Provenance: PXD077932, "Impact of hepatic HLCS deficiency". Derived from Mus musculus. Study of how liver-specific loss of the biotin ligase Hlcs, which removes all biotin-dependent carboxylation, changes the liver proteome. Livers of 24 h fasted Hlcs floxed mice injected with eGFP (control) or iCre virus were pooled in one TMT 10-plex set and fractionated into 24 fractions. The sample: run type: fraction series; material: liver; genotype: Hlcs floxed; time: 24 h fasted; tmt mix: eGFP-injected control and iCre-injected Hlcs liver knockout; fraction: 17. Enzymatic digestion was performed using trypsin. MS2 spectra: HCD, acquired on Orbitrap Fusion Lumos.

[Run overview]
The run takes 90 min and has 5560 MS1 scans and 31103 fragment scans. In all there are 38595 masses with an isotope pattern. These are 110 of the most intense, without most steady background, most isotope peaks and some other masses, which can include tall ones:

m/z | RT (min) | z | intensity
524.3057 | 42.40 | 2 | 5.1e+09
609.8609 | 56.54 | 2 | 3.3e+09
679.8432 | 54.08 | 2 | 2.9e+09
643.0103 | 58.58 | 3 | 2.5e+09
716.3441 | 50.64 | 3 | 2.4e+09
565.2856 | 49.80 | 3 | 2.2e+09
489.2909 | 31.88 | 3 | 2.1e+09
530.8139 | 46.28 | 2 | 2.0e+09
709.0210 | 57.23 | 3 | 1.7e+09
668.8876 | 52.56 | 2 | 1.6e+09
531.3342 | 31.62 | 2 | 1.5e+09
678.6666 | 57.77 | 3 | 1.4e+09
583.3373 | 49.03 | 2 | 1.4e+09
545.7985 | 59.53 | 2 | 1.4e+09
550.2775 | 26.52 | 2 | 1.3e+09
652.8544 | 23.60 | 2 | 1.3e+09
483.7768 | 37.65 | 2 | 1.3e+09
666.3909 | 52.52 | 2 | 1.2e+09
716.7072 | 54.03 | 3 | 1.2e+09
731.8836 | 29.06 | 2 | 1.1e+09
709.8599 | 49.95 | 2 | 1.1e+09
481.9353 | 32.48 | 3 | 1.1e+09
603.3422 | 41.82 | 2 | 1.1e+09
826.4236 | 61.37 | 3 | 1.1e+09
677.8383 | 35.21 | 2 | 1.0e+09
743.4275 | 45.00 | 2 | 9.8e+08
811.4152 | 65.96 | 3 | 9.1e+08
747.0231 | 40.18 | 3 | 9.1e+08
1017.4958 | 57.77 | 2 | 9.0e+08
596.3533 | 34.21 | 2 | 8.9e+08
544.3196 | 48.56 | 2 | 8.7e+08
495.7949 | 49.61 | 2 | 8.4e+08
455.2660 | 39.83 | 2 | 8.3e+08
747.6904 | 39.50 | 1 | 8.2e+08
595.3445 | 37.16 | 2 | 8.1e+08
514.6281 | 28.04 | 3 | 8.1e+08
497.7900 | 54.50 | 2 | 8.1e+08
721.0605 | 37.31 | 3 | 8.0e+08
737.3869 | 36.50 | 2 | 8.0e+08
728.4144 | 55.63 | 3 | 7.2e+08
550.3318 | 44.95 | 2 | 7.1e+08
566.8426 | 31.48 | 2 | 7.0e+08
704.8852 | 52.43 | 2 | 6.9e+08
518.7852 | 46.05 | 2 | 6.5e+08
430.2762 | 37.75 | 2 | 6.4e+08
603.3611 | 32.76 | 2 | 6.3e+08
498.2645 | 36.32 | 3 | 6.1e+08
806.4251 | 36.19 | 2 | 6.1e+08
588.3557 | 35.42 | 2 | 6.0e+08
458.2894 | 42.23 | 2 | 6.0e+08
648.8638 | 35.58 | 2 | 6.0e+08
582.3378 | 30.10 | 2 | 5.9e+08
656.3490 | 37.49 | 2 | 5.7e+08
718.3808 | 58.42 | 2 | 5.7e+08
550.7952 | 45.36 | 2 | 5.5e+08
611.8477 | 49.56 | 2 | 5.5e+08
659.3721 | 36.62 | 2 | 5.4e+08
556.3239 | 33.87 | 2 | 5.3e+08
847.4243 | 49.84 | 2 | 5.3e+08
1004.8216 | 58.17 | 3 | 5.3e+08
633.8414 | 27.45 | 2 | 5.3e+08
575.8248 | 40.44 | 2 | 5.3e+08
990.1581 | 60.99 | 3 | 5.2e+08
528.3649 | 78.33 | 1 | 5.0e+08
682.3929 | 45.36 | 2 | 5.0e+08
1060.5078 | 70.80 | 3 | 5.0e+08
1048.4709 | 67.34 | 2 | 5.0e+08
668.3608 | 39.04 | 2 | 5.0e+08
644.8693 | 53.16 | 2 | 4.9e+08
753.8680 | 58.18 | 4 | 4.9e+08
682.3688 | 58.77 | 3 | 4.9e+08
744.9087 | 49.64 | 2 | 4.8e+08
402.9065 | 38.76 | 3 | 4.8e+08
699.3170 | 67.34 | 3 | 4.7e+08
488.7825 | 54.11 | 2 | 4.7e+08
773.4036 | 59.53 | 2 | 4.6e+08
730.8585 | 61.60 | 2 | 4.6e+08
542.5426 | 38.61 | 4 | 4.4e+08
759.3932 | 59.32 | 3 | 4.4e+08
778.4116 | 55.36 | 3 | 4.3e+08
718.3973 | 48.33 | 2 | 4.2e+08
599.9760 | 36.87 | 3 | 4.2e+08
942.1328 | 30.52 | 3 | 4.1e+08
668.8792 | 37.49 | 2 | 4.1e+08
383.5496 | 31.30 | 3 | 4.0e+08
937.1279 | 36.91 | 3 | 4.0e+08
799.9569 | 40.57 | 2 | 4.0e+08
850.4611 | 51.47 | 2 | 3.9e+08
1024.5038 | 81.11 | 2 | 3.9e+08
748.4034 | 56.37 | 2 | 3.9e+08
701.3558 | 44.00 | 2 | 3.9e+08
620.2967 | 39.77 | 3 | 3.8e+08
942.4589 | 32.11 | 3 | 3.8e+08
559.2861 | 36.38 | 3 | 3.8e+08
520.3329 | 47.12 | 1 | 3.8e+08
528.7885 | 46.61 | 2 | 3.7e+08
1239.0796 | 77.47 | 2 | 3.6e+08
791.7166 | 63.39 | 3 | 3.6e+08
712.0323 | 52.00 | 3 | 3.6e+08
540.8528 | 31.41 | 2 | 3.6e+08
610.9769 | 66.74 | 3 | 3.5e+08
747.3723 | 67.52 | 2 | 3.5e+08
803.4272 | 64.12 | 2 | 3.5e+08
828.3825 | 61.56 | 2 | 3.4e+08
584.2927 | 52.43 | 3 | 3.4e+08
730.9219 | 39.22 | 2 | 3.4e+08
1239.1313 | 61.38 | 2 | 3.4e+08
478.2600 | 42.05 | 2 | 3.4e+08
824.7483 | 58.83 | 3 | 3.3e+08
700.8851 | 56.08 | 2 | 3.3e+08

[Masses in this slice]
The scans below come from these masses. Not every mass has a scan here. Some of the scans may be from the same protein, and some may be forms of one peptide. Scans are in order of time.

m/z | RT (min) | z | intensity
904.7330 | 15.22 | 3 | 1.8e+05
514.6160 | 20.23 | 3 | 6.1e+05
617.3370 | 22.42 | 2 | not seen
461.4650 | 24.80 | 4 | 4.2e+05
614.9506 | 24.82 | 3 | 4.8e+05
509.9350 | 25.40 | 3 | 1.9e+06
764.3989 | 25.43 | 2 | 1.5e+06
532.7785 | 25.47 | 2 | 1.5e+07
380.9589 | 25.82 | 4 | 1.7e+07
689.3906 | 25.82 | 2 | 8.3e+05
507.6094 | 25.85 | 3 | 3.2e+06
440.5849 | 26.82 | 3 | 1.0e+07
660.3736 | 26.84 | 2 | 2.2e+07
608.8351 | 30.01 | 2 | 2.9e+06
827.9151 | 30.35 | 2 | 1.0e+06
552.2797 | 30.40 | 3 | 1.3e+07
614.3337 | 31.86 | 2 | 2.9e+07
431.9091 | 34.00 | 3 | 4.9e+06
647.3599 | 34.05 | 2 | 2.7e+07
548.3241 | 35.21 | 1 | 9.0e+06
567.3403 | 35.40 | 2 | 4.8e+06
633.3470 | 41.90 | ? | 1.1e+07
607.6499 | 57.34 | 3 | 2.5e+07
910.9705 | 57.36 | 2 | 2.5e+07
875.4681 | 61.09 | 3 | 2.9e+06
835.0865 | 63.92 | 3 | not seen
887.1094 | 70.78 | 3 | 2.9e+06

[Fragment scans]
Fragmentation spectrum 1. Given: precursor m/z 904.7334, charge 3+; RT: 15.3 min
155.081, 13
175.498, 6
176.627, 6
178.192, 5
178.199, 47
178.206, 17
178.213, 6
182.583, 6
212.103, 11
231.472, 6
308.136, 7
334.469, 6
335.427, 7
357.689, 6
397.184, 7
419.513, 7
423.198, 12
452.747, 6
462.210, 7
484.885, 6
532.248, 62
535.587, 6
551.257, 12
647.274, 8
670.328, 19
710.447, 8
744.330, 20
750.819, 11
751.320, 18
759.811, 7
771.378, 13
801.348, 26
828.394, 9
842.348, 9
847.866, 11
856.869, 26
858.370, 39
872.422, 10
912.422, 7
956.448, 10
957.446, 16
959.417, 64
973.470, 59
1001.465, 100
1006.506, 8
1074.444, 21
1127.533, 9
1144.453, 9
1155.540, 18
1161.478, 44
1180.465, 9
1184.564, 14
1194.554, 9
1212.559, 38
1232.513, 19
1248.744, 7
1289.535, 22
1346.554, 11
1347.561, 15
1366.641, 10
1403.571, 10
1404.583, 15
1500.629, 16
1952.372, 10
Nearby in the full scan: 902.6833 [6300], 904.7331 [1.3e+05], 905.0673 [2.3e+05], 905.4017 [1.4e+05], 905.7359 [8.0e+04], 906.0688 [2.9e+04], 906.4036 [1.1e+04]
Top hit: RQQQETTEPGGPGGGASDTGGPDGGGGER - very high, 99%
Source protein: E3 ubiquitin-protein ligase RING1 (Ring1, O35730)
Identified fragments: 532.248 y6; 647.274 y7; 744.330 y8; 801.348 y9; 858.370 y10; 959.417 y11; 1074.444 y12; 1161.478 y13; 1232.513 y14; 1289.535 y15; 1346.554 y16; 1403.571 y17; 1500.629 y18; 750.819 y18++; 670.328 b5; 771.378 b6; 872.422 b7; 1001.465 b8; 1155.540 b10; 1212.559 b11; 1366.641 b13; 1144.453 y13-NH3; 1194.554 b11-H2O; 973.470 a8; 1184.564 a11; 155.081 int. PG; 212.103 int. PGG; 423.198 int. PGGPGG; 751.320 y18++ 13C; 1347.561 y16 13C; 1404.583 y17 13C

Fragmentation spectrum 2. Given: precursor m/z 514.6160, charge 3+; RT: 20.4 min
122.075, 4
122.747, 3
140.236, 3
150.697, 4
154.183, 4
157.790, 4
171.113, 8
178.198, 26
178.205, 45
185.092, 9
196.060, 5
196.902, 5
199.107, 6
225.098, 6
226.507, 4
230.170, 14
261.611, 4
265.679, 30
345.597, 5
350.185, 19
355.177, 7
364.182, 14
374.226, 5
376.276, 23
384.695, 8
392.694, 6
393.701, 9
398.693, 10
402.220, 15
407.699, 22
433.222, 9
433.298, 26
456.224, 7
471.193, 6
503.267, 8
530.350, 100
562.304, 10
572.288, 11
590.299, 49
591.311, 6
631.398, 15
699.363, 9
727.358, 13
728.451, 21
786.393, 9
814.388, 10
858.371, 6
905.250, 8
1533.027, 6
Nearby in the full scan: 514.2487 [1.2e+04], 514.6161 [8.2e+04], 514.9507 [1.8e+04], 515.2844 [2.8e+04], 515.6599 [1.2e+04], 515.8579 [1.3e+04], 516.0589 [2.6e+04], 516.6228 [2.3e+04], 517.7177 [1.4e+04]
Top hit: (+229.16)-GDTSHSPTPGK(+229.16) - very high, 99%
Source protein: CTTNBP2 N-terminal-like protein (Cttnbp2nl, Q99LJ0)
Identified fragments: 376.276 y1; 433.298 y2; 530.350 y3; 265.679 y3++; 631.398 y4; 728.451 y5; 402.220 b2; 503.267 b3; 590.299 b4; 727.358 b5; 364.182 b5++; 814.388 b6; 407.699 b6++; 456.224 b7++; 562.304 y9-NH3++; 572.288 b4-H2O; 355.177 b5-H2O++; 398.693 b6-H2O++; 374.226 a2; 699.363 a5; 786.393 a6; 171.113 int. PT-CO; 185.092 int. SP; 199.107 int. PT; 225.098 int. SH; 230.170 tag ion

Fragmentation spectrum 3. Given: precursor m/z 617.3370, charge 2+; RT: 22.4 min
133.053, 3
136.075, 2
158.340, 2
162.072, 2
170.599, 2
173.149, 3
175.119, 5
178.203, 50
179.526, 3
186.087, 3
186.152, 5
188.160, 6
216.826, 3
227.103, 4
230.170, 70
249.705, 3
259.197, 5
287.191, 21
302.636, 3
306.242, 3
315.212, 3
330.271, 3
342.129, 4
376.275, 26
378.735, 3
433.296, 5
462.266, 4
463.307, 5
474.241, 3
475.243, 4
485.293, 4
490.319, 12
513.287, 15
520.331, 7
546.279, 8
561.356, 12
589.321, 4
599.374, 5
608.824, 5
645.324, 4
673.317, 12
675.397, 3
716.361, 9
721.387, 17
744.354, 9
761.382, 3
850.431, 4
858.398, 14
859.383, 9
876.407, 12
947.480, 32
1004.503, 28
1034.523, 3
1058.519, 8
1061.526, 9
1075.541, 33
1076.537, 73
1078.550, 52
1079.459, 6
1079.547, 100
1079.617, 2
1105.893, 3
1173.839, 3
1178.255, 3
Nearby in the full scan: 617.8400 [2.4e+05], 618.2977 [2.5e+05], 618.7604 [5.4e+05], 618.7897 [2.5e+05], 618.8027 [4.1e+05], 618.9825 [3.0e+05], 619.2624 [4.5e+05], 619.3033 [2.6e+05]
Top hit: (+229.16)-GPEC(+57.02)ANK(+229.16) - very high, 99%
Source protein: Solute carrier organic anion transporter family member 1A4 (Slco1a4, Q9EP96) (or a close relative)
Identified fragments: 376.275 y1; 490.319 y2; 561.356 y3; 721.387 y4; 850.431 y5; 947.480 y6; 474.241 y6++; 287.191 b1; 513.287 b3; 673.317 b4; 744.354 b5; 858.398 b6; 259.197 a1; 485.293 a3; 645.324 a4; 716.361 a5; 608.824 parent-NH3++; 230.170 tag ion

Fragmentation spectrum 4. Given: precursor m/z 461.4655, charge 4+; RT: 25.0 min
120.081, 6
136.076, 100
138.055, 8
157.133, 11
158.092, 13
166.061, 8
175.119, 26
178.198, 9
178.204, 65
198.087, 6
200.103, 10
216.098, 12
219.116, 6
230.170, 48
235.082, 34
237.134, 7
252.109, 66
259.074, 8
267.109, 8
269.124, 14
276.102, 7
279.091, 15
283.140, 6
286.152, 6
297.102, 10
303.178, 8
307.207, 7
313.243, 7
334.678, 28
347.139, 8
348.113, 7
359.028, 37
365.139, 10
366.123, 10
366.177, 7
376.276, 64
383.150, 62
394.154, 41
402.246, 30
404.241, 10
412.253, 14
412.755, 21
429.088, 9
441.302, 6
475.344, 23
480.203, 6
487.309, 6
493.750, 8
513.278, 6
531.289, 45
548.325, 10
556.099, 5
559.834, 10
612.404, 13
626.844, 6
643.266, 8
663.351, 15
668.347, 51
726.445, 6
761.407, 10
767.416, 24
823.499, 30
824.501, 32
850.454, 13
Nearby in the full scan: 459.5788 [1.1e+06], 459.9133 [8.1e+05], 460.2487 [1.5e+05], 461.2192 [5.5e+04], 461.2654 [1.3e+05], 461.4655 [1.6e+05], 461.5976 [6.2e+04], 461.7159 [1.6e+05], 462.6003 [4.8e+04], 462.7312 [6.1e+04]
Top hit: NHMPYTNAM(+15.99)VHEVQR - very high, 99%
Source protein: Cytochrome P450 2C40 (Cyp2c40, P56657)
Identified fragments: 175.119 y1; 303.178 y2; 402.246 y3; 531.289 y4; 668.347 y5; 334.678 y5++; 767.416 y6; 252.109 b2; 383.150 b3; 480.203 b4; 643.266 b5; 158.092 y1-NH3; 286.152 y2-NH3; 513.278 y4-H2O; 850.454 y7-CH4SO; 235.082 b2-NH3; 365.139 b3-H2O; 366.123 b3-NH3; 198.087 int. TN-H2O; 216.098 int. TN; 237.134 int. VH; 267.109 int. HE; 366.177 int. VHE; 136.076 immonium Y

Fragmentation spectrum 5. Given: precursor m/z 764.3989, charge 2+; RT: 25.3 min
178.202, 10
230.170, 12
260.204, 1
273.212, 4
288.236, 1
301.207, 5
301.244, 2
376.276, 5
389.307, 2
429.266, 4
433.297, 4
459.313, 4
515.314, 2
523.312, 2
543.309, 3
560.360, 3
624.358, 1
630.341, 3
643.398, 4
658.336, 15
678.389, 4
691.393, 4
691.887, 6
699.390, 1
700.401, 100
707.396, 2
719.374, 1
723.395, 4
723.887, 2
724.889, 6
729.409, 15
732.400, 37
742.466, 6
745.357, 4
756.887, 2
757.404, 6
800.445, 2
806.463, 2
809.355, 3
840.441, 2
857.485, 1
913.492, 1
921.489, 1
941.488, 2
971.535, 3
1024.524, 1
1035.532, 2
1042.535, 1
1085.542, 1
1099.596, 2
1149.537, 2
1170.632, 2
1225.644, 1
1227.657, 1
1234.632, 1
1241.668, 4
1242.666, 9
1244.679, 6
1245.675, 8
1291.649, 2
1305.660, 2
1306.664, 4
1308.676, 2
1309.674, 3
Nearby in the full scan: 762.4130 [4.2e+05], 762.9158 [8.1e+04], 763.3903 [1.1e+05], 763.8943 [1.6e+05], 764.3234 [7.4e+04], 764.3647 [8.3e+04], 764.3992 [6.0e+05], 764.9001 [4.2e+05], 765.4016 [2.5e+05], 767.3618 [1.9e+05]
Top hit: (+229.16)-AQNDVM(+15.99)TM(+15.99)K(+229.16) - high, 90%
Source protein: B-cell receptor-associated protein 29 (Bcap29, Q61334)
Identified fragments: 376.276 y1; 523.312 y2; 624.358 y3; 301.207 b1; 429.266 b2; 543.309 b3; 658.336 b4; 757.404 b5; 459.313 y2-CH4SO; 560.360 y3-CH4SO; 707.396 y4-CH4SO; 806.463 y5-CH4SO; 921.489 y6-CH4SO; 1035.532 y7-CH4SO; 840.441 b6-CH4SO; 941.488 b7-CH4SO; 273.212 a1; 515.314 a3; 630.341 a4; 729.409 a5; 732.400 parent-CH4SO++; 230.170 tag ion

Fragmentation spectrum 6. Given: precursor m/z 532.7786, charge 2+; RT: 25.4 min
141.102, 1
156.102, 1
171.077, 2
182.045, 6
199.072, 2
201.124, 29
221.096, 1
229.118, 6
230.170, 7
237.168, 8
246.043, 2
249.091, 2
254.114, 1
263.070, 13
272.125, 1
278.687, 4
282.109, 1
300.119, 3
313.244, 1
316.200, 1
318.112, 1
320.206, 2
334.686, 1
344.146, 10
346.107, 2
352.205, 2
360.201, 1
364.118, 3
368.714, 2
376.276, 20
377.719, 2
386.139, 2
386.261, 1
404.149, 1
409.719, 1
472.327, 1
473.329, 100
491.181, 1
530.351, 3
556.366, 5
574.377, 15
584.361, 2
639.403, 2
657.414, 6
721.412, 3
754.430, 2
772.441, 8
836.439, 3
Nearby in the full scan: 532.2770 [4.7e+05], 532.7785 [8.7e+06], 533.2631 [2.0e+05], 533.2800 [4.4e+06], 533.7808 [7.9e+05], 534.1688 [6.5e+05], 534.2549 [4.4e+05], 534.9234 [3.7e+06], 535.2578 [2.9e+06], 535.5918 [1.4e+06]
Top hit: DIDM(+15.99)TPK(+229.16) - very high, 99%
Source protein: Cytochrome P450 2C40 (Cyp2c40, P56657)
Identified fragments: 376.276 y1; 473.329 y2; 574.377 y3; 721.412 y4; 836.439 y5; 229.118 b2; 344.146 b3; 491.181 b4; 556.366 y3-H2O; 657.414 y4-CH4SO; 352.205 y4-H2O++; 772.441 y5-CH4SO; 409.719 y5-H2O++; 201.124 a2; 221.096 int. M(+15.99)T-CO; 249.091 int. M(+15.99)T; 263.070 int. DM(+15.99); 346.107 int. DM(+15.99)T-H2O; 364.118 int. DM(+15.99)T; 230.170 tag ion

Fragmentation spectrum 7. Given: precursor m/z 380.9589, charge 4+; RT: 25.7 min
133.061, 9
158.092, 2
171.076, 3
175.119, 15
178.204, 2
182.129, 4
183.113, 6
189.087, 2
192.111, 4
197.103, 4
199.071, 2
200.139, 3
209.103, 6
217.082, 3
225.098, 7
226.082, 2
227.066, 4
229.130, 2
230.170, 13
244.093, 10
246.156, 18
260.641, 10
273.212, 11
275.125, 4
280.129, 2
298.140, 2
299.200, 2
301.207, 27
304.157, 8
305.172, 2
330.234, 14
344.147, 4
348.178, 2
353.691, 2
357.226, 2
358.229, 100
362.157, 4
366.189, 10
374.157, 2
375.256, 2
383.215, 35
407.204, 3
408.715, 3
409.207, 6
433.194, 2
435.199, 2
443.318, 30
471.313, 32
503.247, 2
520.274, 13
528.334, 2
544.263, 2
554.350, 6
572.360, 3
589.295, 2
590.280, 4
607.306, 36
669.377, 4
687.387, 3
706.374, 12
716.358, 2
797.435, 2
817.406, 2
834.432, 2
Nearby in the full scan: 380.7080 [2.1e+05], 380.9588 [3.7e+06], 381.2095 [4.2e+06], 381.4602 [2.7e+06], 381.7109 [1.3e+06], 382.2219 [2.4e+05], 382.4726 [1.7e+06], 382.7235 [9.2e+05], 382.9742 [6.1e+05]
Top hit: (+229.16)-AGLTDQVSHHAR - very high, 99%
Source protein: Atlastin-2 (Atl2, Q6PA06)
Identified fragments: 175.119 y1; 246.156 y2; 383.215 y3; 192.111 y3++; 520.274 y4; 260.641 y4++; 607.306 y5; 304.157 y5++; 706.374 y6; 353.691 y6++; 834.432 y7; 301.207 b1; 358.229 b2; 471.313 b3; 572.360 b4; 687.387 b5; 158.092 y1-NH3; 229.130 y2-NH3; 366.189 y3-NH3; 503.247 y4-NH3; 589.295 y5-H2O; 590.280 y5-NH3; 817.406 y7-NH3; 408.715 y7-H2O++; 409.207 y7-NH3++; 554.350 b4-H2O; 669.377 b5-H2O; 797.435 b6-H2O; 273.212 a1; 330.234 a2; 443.318 a3; 189.087 int. TD-CO; 197.103 int. SH-CO; 199.071 int. TD-H2O; 209.103 int. HA; 217.082 int. TD; 225.098 int. SH; 244.093 int. DQ; 275.125 int. HH; 344.147 int. SHH-H2O; 362.157 int. SHH; 433.194 int. SHHA; 230.170 tag ion

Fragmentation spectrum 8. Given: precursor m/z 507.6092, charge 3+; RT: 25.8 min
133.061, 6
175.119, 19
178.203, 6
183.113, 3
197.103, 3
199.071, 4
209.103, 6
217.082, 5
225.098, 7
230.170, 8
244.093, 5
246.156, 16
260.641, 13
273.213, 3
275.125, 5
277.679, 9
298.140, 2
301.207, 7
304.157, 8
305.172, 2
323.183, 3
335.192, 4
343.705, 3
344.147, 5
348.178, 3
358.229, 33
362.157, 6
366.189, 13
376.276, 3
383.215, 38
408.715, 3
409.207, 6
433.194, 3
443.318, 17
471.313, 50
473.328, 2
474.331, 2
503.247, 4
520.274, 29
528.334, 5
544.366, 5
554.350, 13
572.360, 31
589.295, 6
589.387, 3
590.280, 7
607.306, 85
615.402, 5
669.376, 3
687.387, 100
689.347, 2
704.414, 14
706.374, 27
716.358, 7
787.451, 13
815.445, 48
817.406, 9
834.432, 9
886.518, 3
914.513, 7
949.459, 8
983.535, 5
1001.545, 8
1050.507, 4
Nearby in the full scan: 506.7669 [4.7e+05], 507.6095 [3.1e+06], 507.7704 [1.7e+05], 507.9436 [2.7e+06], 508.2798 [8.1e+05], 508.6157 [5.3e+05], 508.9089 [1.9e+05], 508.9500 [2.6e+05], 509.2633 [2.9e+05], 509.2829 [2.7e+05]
Same neutral mass as scan 7, at another charge and at about the same time. The peaks in common include scan 7's y2, y3, y4, y4++, y5, y5++, y6 and y7.
Top hit: (+229.16)-AGLTDQVSHHAR - very high, 99%
Source protein: Atlastin-2 (Atl2, Q6PA06)
Identified fragments: 175.119 y1; 246.156 y2; 383.215 y3; 520.274 y4; 260.641 y4++; 607.306 y5; 304.157 y5++; 706.374 y6; 834.432 y7; 949.459 y8; 1050.507 y9; 301.207 b1; 358.229 b2; 471.313 b3; 572.360 b4; 687.387 b5; 815.445 b6; 914.513 b7; 1001.545 b8; 366.189 y3-NH3; 503.247 y4-NH3; 589.295 y5-H2O; 590.280 y5-NH3; 689.347 y6-NH3; 817.406 y7-NH3; 408.715 y7-H2O++; 409.207 y7-NH3++; 554.350 b4-H2O; 669.376 b5-H2O; 983.535 b8-H2O; 273.213 a1; 443.318 a3; 544.366 a4; 787.451 a6; 886.518 a7; 197.103 int. SH-CO; 199.071 int. TD-H2O; 209.103 int. HA; 217.082 int. TD; 225.098 int. SH; 244.093 int. DQ; 275.125 int. HH; 344.147 int. SHH-H2O; 362.157 int. SHH; 433.194 int. SHHA; 230.170 tag ion

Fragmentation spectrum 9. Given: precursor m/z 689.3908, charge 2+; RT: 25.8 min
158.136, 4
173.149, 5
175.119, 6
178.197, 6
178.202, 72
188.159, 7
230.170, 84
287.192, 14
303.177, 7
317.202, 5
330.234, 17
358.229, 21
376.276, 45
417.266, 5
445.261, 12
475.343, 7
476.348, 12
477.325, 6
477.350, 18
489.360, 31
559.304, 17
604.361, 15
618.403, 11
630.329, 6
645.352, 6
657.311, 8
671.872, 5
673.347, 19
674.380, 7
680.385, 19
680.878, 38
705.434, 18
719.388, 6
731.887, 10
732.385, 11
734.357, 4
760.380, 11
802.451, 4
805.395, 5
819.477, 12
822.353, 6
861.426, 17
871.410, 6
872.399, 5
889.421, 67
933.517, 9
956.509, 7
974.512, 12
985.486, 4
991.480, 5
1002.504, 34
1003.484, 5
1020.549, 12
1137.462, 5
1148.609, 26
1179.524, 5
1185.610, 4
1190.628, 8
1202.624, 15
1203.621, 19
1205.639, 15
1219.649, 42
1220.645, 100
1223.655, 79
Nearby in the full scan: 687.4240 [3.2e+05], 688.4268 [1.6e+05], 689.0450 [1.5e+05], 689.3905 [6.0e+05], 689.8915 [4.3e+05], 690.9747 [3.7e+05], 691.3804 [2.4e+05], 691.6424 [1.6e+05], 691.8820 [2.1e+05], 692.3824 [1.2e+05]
Top hit: (+229.16)-GASNNSEIK(+229.16) - very high, 99%
Source protein: Ubiquitin-protein ligase E3A (Ube3a, O08759)
Identified fragments: 376.276 y1; 489.360 y2; 618.403 y3; 705.434 y4; 819.477 y5; 933.517 y6; 1020.549 y7; 287.192 b1; 358.229 b2; 445.261 b3; 559.304 b4; 673.347 b5; 760.380 b6; 889.421 b7; 1002.504 b8; 802.451 y5-NH3; 871.410 b7-H2O; 872.399 b7-NH3; 985.486 b8-NH3; 330.234 a2; 417.266 a3; 645.352 a5; 732.385 a6; 861.426 a7; 974.512 a8; 680.385 parent-H2O++; 680.878 parent-NH3++; 230.170 tag ion

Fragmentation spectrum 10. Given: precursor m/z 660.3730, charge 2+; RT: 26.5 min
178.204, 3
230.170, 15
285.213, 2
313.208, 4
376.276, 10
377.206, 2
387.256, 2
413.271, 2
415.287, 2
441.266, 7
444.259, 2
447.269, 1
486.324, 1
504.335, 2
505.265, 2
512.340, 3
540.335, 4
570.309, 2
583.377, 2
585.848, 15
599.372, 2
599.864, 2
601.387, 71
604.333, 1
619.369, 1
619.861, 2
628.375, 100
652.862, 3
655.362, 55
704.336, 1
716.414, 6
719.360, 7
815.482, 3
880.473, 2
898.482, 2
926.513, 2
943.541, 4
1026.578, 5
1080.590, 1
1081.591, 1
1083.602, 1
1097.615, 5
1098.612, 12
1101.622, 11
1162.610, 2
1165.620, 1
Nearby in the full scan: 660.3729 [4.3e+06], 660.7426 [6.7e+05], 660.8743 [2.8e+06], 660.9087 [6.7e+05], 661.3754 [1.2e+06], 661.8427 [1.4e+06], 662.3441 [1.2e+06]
Top hit: (+229.16)-M(+15.99)QVDPQK(+229.16) - very high, 99%
Source protein: Solute carrier family 25 member 3 (Slc25a3, Q8VEM8)
Identified fragments: 376.276 y1; 504.335 y2; 601.387 y3; 716.414 y4; 815.482 y5; 943.541 y6; 377.206 b1; 505.265 b2; 604.333 b3; 719.360 b4; 486.324 y2-H2O; 583.377 y3-H2O; 926.513 y6-NH3; 441.266 b2-CH4SO; 540.335 b3-CH4SO; 655.362 b4-CH4SO; 880.473 b6-CH4SO; 628.375 parent-CH4SO++; 230.170 tag ion

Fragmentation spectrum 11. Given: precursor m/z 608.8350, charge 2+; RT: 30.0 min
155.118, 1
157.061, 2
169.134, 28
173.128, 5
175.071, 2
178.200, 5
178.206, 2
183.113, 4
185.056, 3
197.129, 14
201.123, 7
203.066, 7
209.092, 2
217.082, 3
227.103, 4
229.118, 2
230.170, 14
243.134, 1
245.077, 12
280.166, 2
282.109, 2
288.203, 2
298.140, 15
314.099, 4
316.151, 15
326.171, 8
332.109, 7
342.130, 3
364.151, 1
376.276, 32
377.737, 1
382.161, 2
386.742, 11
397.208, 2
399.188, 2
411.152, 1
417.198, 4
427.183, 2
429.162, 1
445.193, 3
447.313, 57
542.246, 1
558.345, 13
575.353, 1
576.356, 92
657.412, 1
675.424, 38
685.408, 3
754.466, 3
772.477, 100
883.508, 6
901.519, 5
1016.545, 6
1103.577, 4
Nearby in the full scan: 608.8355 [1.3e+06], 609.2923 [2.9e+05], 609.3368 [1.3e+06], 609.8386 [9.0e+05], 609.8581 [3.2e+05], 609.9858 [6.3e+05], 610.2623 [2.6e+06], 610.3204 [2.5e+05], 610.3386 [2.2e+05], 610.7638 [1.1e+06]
Top hit: LSDEPVEAK(+229.16) - very high, 99%
Source protein: Ribonuclease H2 subunit B (Rnaseh2b, Q80ZV0)
Identified fragments: 376.276 y1; 447.313 y2; 576.356 y3; 675.424 y4; 772.477 y5; 386.742 y5++; 901.519 y6; 1016.545 y7; 1103.577 y8; 201.123 b2; 316.151 b3; 445.193 b4; 542.246 b5; 558.345 y3-H2O; 657.412 y4-H2O; 754.466 y5-H2O; 377.737 y5-H2O++; 883.508 y6-H2O; 183.113 b2-H2O; 298.140 b3-H2O; 427.183 b4-H2O; 173.128 a2; 417.198 a4; 169.134 int. PV-CO; 175.071 int. SD-CO; 185.056 int. SD-H2O; 197.129 int. PV; 203.066 int. SD; 209.092 int. EP-H2O; 217.082 int. DE-CO; 227.103 int. EP; 229.118 int. VE; 245.077 int. DE; 314.099 int. SDE-H2O; 326.171 int. EPV; 332.109 int. SDE; 342.130 int. DEP; 397.208 int. PVEA; 429.162 int. SDEP; 230.170 tag ion

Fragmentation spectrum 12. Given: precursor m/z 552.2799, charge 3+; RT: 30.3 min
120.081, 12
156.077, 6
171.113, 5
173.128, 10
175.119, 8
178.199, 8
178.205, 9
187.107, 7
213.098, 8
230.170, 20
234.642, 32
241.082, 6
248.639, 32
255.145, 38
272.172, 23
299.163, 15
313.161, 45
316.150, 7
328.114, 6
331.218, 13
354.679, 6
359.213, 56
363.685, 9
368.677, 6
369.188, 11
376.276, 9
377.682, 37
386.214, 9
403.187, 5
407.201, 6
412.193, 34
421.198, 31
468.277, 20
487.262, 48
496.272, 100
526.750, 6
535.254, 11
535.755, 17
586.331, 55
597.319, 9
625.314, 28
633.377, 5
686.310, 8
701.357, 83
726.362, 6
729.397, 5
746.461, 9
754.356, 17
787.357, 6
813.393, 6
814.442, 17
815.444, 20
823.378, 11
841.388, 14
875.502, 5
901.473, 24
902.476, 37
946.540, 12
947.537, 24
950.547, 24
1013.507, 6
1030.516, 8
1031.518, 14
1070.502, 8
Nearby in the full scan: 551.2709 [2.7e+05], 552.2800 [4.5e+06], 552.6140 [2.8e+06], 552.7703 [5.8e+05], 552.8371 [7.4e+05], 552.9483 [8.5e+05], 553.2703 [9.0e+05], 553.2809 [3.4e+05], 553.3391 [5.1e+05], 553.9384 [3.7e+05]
Top hit: (+229.16)-EHEESLDVTNPR - very high, 99%
Source protein: Cytochrome P450 2C40 (Cyp2c40, P56657)
Identified fragments: 175.119 y1; 272.172 y2; 386.214 y3; 487.262 y4; 586.331 y5; 701.357 y6; 814.442 y7; 901.473 y8; 1030.516 y9; 359.213 b1; 496.272 b2; 248.639 b2++; 625.314 b3; 313.161 b3++; 754.356 b4; 377.682 b4++; 841.388 b5; 421.198 b5++; 535.254 b7++; 255.145 y2-NH3; 369.188 y3-NH3; 368.677 b4-H2O++; 823.378 b5-H2O; 412.193 b5-H2O++; 331.218 a1; 468.277 a2; 597.319 a3; 726.362 a4; 813.393 a5; 316.150 int. SLD; 230.170 tag ion

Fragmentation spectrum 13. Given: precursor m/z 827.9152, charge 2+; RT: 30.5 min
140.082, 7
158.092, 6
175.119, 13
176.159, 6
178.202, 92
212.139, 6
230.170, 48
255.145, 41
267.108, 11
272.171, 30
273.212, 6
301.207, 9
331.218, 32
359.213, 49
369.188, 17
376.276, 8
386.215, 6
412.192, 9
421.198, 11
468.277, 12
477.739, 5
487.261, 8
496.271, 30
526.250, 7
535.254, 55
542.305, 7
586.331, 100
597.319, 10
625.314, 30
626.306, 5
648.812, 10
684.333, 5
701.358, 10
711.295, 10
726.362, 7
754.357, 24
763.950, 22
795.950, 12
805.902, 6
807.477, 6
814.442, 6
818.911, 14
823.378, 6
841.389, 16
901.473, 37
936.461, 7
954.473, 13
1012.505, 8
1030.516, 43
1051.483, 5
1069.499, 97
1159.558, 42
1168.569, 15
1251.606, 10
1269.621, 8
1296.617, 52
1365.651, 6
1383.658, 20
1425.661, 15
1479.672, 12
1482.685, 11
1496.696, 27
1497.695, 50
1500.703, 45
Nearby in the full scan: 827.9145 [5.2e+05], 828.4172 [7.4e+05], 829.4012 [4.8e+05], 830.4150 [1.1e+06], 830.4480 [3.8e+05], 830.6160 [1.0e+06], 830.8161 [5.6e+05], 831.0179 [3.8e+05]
The same neutral mass as scan 12, at another charge and at about the same time. The peaks in common include scan 12's y2, y3, y4, y5, y6, y7, y8 and y9.
Top hit: (+229.16)-EHEESLDVTNPR - very high, 99%
Source protein: Cytochrome P450 2C40 (Cyp2c40, P56657)
Identified fragments: 175.119 y1; 272.171 y2; 386.215 y3; 487.261 y4; 586.331 y5; 701.358 y6; 814.442 y7; 901.473 y8; 1030.516 y9; 1159.558 y10; 1296.617 y11; 648.812 y11++; 359.213 b1; 496.271 b2; 625.314 b3; 754.357 b4; 841.389 b5; 954.473 b6; 477.739 b6++; 1069.499 b7; 535.254 b7++; 1168.569 b8; 1269.621 b9; 1383.658 b10; 158.092 y1-NH3; 255.145 y2-NH3; 369.188 y3-NH3; 684.333 y6-NH3; 1012.505 y9-H2O; 823.378 b5-H2O; 936.461 b6-H2O; 1051.483 b7-H2O; 526.250 b7-H2O++; 1251.606 b9-H2O; 626.306 b9-H2O++; 1365.651 b10-H2O; 331.218 a1; 468.277 a2; 597.319 a3; 726.362 a4; 818.911 parent-H2O++; 267.108 int. HE; 230.170 tag ion

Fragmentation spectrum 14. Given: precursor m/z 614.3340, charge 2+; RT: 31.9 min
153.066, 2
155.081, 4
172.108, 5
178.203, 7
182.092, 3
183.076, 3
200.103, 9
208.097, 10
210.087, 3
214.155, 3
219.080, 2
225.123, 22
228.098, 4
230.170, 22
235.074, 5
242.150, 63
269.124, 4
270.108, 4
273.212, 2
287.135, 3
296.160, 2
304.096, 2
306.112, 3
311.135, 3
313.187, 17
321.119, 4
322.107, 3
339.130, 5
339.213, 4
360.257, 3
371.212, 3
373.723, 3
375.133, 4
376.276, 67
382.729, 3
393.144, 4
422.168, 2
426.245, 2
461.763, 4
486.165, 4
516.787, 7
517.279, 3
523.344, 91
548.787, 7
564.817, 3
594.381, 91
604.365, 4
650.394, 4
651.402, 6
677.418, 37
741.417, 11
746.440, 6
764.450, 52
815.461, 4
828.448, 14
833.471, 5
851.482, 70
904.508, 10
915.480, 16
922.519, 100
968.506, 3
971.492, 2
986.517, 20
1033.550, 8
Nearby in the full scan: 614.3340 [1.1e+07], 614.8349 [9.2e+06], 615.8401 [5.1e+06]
Top hit: IQASSM(+15.99)AFK(+229.16) - very high, 99%
Source protein: Transgelin-2 (Tagln2, Q9WVA4)
Identified fragments: 376.276 y1; 523.344 y2; 594.381 y3; 741.417 y4; 371.212 y4++; 828.448 y5; 915.480 y6; 986.517 y7; 242.150 b2; 313.187 b3; 677.418 y4-CH4SO; 339.213 y4-CH4SO++; 764.450 y5-CH4SO; 851.482 y6-CH4SO; 922.519 y7-CH4SO; 968.506 y7-H2O; 548.787 y8-H2O++; 225.123 b2-NH3; 296.160 b3-NH3; 214.155 a2; 172.108 int. QA-CO; 200.103 int. QA; 219.080 int. M(+15.99)A; 235.074 int. SM(+15.99); 269.124 int. QAS-H2O; 287.135 int. QAS; 304.096 int. SSM(+15.99)-H2O; 306.112 int. SM(+15.99)A; 322.107 int. SSM(+15.99); 393.144 int. ASSM(+15.99); 230.170 tag ion

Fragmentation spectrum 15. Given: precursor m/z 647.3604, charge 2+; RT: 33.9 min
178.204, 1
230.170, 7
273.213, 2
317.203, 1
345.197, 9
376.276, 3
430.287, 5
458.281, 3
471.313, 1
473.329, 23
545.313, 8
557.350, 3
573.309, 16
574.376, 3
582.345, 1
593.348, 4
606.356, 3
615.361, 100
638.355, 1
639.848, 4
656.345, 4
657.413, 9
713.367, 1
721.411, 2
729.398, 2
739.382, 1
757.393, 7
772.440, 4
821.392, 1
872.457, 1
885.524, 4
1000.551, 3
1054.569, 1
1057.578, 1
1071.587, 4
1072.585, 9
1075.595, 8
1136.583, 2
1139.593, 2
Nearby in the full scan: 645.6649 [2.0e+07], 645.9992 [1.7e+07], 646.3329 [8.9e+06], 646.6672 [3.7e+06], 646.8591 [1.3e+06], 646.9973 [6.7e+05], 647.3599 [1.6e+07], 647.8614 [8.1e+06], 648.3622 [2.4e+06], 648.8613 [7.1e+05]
Relative to scan 6, the neutral mass is about 229.16 Da heavier. Recurring here: that scan's y1, y2, y3 and y4. Moved by the same mass: scan 6's b2 to 458.281, b3 to 573.309.
Top hit: (+229.16)-DIDM(+15.99)TPK(+229.16) - very high, 99%
Source protein: Cytochrome P450 2C40 (Cyp2c40, P56657)
Identified fragments: 376.276 y1; 473.329 y2; 574.376 y3; 721.411 y4; 345.197 b1; 458.281 b2; 573.309 b3; 821.392 b5; 557.350 y3-NH3; 657.413 y4-CH4SO; 772.440 y5-CH4SO; 885.524 y6-CH4SO; 656.345 b4-CH4SO; 757.393 b5-CH4SO; 317.203 a1; 430.287 a2; 545.313 a3; 615.361 parent-CH4SO++; 638.355 parent-H2O++; 230.170 tag ion

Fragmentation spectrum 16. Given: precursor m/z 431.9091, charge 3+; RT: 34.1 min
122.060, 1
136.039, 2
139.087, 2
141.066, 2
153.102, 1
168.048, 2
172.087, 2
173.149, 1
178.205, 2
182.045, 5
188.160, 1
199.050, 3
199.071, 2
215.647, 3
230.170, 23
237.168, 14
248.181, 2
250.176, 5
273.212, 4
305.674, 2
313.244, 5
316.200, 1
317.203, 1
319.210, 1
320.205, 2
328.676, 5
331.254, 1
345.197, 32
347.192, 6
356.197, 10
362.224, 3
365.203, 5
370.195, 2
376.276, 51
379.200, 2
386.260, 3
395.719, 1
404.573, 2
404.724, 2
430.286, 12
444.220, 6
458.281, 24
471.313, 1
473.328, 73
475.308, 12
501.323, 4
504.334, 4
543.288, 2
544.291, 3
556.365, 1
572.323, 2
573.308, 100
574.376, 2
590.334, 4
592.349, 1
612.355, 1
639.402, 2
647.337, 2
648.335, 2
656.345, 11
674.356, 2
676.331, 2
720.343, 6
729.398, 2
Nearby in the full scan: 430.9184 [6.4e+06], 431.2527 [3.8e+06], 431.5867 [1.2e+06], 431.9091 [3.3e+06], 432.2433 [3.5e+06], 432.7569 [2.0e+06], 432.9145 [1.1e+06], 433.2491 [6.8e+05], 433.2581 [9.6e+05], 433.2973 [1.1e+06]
Same neutral mass as scan 15, in a different charge state and at about the same time. Recurring here: scan 15's b1, b2, b3, y1, y2 and y3.
Top hit: (+229.16)-DIDM(+15.99)TPK(+229.16) - very high, 99%
Source protein: Cytochrome P450 2C40 (Cyp2c40, P56657)
Identified fragments: 376.276 y1; 473.328 y2; 237.168 y2++; 574.376 y3; 345.197 b1; 458.281 b2; 573.308 b3; 720.343 b4; 556.365 y3-H2O; 656.345 b4-CH4SO; 317.203 a1; 430.286 a2; 230.170 tag ion

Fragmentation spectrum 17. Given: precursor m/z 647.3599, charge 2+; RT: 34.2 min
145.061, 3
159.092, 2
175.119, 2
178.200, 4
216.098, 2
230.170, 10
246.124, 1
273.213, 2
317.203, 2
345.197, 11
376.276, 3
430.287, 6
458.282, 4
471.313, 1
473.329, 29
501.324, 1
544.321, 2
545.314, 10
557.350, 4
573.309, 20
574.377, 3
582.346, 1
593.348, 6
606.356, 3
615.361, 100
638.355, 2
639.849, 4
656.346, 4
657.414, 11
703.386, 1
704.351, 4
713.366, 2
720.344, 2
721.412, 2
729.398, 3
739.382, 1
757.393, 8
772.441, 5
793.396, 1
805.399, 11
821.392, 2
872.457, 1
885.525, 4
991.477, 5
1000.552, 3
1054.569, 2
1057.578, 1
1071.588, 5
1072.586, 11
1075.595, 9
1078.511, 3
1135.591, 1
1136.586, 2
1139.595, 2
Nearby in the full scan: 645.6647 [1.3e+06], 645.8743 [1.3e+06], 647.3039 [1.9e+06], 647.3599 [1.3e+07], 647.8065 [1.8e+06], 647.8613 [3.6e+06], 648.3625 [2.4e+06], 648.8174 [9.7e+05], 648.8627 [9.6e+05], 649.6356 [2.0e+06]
The same neutral mass as scan 16, in a different charge state and at about the same time. The peaks in common include scan 16's b1, b2, b3, b4, y1, y2 and y3.
Top hit: (+229.16)-DIDM(+15.99)TPK(+229.16) - very high, 99%
Source protein: Cytochrome P450 2C40 (Cyp2c40, P56657)
Identified fragments: 376.276 y1; 473.329 y2; 574.377 y3; 721.412 y4; 345.197 b1; 458.282 b2; 573.309 b3; 720.344 b4; 821.392 b5; 557.350 y3-NH3; 657.414 y4-CH4SO; 772.441 y5-CH4SO; 885.525 y6-CH4SO; 656.346 b4-CH4SO; 757.393 b5-CH4SO; 317.203 a1; 430.287 a2; 545.314 a3; 793.396 a5; 615.361 parent-CH4SO++; 638.355 parent-H2O++; 230.170 tag ion

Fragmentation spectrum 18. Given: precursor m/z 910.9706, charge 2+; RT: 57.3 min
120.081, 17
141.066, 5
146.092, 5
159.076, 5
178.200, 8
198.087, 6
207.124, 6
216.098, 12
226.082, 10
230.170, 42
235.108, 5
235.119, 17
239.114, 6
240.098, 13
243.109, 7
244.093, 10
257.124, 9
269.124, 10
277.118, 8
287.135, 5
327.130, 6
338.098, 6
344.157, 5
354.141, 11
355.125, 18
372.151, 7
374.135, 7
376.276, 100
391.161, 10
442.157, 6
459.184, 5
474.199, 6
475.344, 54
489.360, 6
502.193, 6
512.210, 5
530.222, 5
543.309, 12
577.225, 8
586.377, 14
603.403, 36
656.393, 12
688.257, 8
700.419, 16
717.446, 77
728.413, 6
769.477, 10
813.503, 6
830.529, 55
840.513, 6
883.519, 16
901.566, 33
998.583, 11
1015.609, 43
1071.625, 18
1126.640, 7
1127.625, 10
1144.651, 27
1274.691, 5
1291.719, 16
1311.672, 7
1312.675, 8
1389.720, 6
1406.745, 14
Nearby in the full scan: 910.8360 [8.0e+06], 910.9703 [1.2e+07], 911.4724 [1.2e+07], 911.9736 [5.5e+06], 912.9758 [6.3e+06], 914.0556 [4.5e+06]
Top hit: ASQQDFENALNQVK(+229.16) - very high, 99%
Source protein: Enoyl-CoA delta isomerase 2 (Eci2, Q9WUR2)
Identified fragments: 376.276 y1; 475.344 y2; 603.403 y3; 717.446 y4; 830.529 y5; 901.566 y6; 1015.609 y7; 1144.651 y8; 1291.719 y9; 1406.745 y10; 159.076 b2; 287.135 b3; 530.222 b5; 586.377 y3-NH3; 700.419 y4-NH3; 813.503 y5-NH3; 998.583 y7-NH3; 1126.640 y8-H2O; 1127.625 y8-NH3; 1274.691 y9-NH3; 1389.720 y10-NH3; 141.066 b2-H2O; 269.124 b3-H2O; 512.210 b5-H2O; 198.087 int. SQ-H2O; 216.098 int. SQ; 243.109 int. NQ; 244.093 int. QD; 257.124 int. QQ; 277.118 int. FE; 344.157 int. SQQ; 372.151 int. QQD; 391.161 int. QDF; 459.184 int. SQQD; 120.081 immonium F; 230.170 tag ion

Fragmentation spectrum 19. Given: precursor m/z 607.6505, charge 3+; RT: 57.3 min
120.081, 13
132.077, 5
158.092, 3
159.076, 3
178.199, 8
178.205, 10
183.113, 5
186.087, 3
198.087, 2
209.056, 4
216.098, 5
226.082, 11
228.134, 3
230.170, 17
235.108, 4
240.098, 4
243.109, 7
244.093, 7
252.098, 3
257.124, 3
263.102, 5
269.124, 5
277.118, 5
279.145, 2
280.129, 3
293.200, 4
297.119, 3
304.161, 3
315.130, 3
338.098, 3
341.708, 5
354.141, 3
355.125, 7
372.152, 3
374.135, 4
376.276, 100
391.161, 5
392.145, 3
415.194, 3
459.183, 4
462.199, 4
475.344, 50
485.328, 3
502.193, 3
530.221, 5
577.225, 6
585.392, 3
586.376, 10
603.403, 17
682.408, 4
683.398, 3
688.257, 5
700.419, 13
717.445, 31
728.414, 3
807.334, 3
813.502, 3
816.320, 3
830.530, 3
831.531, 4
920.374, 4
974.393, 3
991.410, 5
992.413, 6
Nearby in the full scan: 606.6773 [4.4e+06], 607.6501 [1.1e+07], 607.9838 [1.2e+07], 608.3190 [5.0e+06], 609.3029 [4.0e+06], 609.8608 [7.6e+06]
Same neutral mass as scan 18, at another charge and at about the same time. Shared peaks include scan 18's b2, b5, y1, y2, y3, y4 and y5.
Top hit: ASQQDFENALNQVK(+229.16) - very high, 99%
Source protein: Enoyl-CoA delta isomerase 2 (Eci2, Q9WUR2)
Identified fragments: 376.276 y1; 475.344 y2; 603.403 y3; 717.445 y4; 830.530 y5; 159.076 b2; 415.194 b4; 530.221 b5; 920.374 b8; 991.410 b9; 585.392 y3-H2O; 586.376 y3-NH3; 700.419 y4-NH3; 813.502 y5-NH3; 269.124 b3-H2O; 974.393 b9-NH3; 158.092 int. NA-CO; 186.087 int. NA; 198.087 int. SQ-H2O; 216.098 int. SQ; 228.134 int. LN; 235.108 int. DF-CO; 243.109 int. NQ; 244.093 int. QD; 257.124 int. QQ; 263.102 int. DF; 277.118 int. FE; 297.119 int. ENA-H2O; 315.130 int. ENA; 372.152 int. QQD; 374.135 int. DFE-H2O; 391.161 int. QDF; 392.145 int. DFE; 459.183 int. SQQD; 462.199 int. FENA; 120.081 immonium F; 230.170 tag ion

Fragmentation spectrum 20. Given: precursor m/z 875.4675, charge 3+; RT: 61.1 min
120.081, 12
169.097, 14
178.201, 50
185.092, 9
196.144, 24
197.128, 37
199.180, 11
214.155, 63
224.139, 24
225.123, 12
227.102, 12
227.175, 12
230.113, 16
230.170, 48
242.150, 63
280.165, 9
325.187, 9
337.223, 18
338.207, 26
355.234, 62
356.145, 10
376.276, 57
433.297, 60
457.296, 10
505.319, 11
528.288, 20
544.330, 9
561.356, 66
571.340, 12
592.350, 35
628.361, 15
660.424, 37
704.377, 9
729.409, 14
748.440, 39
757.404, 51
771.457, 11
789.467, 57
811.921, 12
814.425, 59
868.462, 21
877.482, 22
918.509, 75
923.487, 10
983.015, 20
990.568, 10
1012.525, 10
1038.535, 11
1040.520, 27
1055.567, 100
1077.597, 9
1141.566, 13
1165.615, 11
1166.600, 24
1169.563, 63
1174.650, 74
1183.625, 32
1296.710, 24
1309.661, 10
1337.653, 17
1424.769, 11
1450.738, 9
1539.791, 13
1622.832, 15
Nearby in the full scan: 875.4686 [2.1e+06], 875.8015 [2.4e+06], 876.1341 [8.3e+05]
Top hit: (+229.16)-GVAGGGEGPEEPALPSLEGVSEK(+229.16) - very high, 99%
Source protein: E3 ubiquitin-protein ligase RING1 (Ring1, O35730)
Identified fragments: 376.276 y1; 505.319 y2; 592.350 y3; 748.440 y5; 877.482 y6; 990.568 y7; 1077.597 y8; 1174.650 y9; 457.296 b3; 571.340 b5; 628.361 b6; 757.404 b7; 814.425 b8; 1040.520 b10; 1169.563 b11; 1337.653 b13; 1450.738 b14; 729.409 a7; 1012.525 a10; 1141.566 a11; 1309.661 a13; 356.145 int. PEE; 230.170 tag ion

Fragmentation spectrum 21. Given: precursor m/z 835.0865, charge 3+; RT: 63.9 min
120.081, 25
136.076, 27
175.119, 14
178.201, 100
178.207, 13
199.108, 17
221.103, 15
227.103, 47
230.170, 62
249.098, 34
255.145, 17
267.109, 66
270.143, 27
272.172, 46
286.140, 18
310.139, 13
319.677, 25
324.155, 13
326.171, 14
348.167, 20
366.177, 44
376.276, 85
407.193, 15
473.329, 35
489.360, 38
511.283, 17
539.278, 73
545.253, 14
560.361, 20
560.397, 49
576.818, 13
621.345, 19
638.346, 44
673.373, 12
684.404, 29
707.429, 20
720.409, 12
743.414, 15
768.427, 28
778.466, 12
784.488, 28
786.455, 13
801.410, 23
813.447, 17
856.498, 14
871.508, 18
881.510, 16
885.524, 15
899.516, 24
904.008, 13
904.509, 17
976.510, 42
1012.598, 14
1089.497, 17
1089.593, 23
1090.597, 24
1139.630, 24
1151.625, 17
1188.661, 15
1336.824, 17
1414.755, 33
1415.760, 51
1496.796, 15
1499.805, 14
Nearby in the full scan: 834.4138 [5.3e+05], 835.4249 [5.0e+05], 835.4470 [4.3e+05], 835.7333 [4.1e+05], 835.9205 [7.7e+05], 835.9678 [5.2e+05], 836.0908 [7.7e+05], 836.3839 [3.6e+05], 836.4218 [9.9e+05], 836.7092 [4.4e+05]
Top hit: (+229.16)-DGHVYC(+57.02)QPEVLYEGLELPR - very high, 99%
Source protein: Beta,beta-carotene 15,15'-dioxygenase (Bco1, Q9JJS6)
Identified fragments: 175.119 y1; 272.172 y2; 684.404 y6; 813.447 y7; 976.510 y8; 1089.593 y9; 1188.661 y10; 1414.755 y12; 539.278 b3; 270.143 b3++; 638.346 b4; 319.677 b4++; 801.410 b5; 1089.497 b7; 545.253 b7++; 255.145 y2-NH3; 511.283 a3; 326.171 int. PEV; 136.076 immonium Y; 230.170 tag ion; 1090.597 y9 13C; 1415.760 y12 13C

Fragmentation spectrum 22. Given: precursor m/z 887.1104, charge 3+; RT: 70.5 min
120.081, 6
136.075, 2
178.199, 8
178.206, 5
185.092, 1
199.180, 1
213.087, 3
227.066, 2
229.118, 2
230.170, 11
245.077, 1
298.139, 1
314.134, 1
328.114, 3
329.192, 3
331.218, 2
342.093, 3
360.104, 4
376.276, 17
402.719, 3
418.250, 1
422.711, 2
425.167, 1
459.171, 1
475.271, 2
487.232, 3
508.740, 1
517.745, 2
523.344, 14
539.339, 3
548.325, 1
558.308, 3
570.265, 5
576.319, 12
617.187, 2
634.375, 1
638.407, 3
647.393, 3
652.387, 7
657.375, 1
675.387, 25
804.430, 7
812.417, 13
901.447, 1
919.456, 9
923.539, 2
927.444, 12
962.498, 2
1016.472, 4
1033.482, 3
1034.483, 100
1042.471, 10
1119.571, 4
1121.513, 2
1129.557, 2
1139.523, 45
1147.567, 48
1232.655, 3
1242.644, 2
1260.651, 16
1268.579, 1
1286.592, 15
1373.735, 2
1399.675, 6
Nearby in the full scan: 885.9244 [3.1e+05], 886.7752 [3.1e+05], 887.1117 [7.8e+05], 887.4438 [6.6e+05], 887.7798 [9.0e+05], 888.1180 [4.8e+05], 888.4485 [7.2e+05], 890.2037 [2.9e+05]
Top hit: (+229.16)-TSGTVEDDLIIFPDDC(+57.02)EFK(+229.16) - very high, 99%
Source protein: Proteasomal ubiquitin receptor ADRM1 (Adrm1, Q9JKV1)
Identified fragments: 376.276 y1; 523.344 y2; 652.387 y3; 812.417 y4; 927.444 y5; 1042.471 y6; 1139.523 y7; 570.265 y7++; 1286.592 y8; 1399.675 y9; 331.218 b1; 418.250 b2; 475.271 b3; 576.319 b4; 675.387 b5; 804.430 b6; 919.456 b7; 1034.483 b8; 1147.567 b9; 1260.651 b10; 1373.735 b11; 634.375 y3-H2O; 1121.513 y7-H2O; 1268.579 y8-H2O; 558.308 b4-H2O; 657.375 b5-H2O; 901.447 b7-H2O; 1016.472 b8-H2O; 1129.557 b9-H2O; 1242.644 b10-H2O; 548.325 a4; 647.393 a5; 1119.571 a9; 1232.655 a10; 185.092 int. PD-CO; 213.087 int. PD; 227.066 int. ED-H2O; 229.118 int. VE; 245.077 int. ED; 328.114 int. PDD; 342.093 int. EDD-H2O; 360.104 int. EDD; 459.171 int. VEDD; 617.187 int. PDDC(+57.02)E; 120.081 immonium F; 230.170 tag ion

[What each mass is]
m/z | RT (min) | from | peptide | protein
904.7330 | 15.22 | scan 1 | RQQQETTEPGGPGGGASDTGGPDGGGGER | Ring1
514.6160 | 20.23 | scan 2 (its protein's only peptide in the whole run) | (+229.16)-GDTSHSPTPGK(+229.16) | Cttnbp2nl (rests on one peptide)
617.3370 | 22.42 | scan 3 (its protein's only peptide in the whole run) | (+229.16)-GPEC(+57.02)ANK(+229.16) | Slco1a4 (or a close relative) (rests on one peptide)
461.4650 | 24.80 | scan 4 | NHMPYTNAM(+15.99)VHEVQR | Cyp2c40
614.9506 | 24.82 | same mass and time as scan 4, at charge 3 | NHMPYTNAM(+15.99)VHEVQR | Cyp2c40
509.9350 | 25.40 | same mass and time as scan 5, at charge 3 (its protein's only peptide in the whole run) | (+229.16)-AQNDVM(+15.99)TM(+15.99)K(+229.16) | Bcap29 (rests on one peptide)
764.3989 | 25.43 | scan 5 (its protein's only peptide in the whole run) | (+229.16)-AQNDVM(+15.99)TM(+15.99)K(+229.16) | Bcap29 (rests on one peptide)
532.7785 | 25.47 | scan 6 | DIDM(+15.99)TPK(+229.16) | Cyp2c40
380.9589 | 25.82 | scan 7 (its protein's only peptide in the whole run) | (+229.16)-AGLTDQVSHHAR | Atl2 (rests on one peptide)
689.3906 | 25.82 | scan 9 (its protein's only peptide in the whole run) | (+229.16)-GASNNSEIK(+229.16) | Ube3a (rests on one peptide)
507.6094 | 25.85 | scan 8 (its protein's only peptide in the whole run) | (+229.16)-AGLTDQVSHHAR | Atl2 (rests on one peptide)
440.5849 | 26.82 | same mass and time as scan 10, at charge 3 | (+229.16)-M(+15.99)QVDPQK(+229.16) | Slc25a3
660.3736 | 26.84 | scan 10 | (+229.16)-M(+15.99)QVDPQK(+229.16) | Slc25a3
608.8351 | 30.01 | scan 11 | LSDEPVEAK(+229.16) | Rnaseh2b
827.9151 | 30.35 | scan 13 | (+229.16)-EHEESLDVTNPR | Cyp2c40
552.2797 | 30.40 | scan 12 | (+229.16)-EHEESLDVTNPR | Cyp2c40
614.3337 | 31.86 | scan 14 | IQASSM(+15.99)AFK(+229.16) | Tagln2
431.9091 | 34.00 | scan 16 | (+229.16)-DIDM(+15.99)TPK(+229.16) | Cyp2c40
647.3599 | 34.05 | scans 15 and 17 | (+229.16)-DIDM(+15.99)TPK(+229.16) | Cyp2c40
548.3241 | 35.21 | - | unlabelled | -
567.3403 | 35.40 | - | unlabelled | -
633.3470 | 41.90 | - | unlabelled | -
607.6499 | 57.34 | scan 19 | ASQQDFENALNQVK(+229.16) | Eci2
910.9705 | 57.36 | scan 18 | ASQQDFENALNQVK(+229.16) | Eci2
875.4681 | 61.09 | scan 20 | (+229.16)-GVAGGGEGPEEPALPSLEGVSEK(+229.16) | Ring1
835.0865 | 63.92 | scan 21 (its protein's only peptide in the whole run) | (+229.16)-DGHVYC(+57.02)QPEVLYEGLELPR | Bco1 (rests on one peptide)
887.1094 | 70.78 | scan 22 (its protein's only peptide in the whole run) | (+229.16)-TSGTVEDDLIIFPDDC(+57.02)EFK(+229.16) | Adrm1 (rests on one peptide)

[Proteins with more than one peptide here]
- Scans 1 and 20: 2 peptides of E3 ubiquitin-protein ligase RING1 (Ring1, O35730). These scans cover residues 308-359 of its 406 residues.
- Scans 4, 6, 12, 13, 15, 16 and 17: 3 peptides of Cytochrome P450 2C40 (Cyp2c40, P56657). These scans cover residues 250-261, 343-357 and 466-472 of its 491 residues.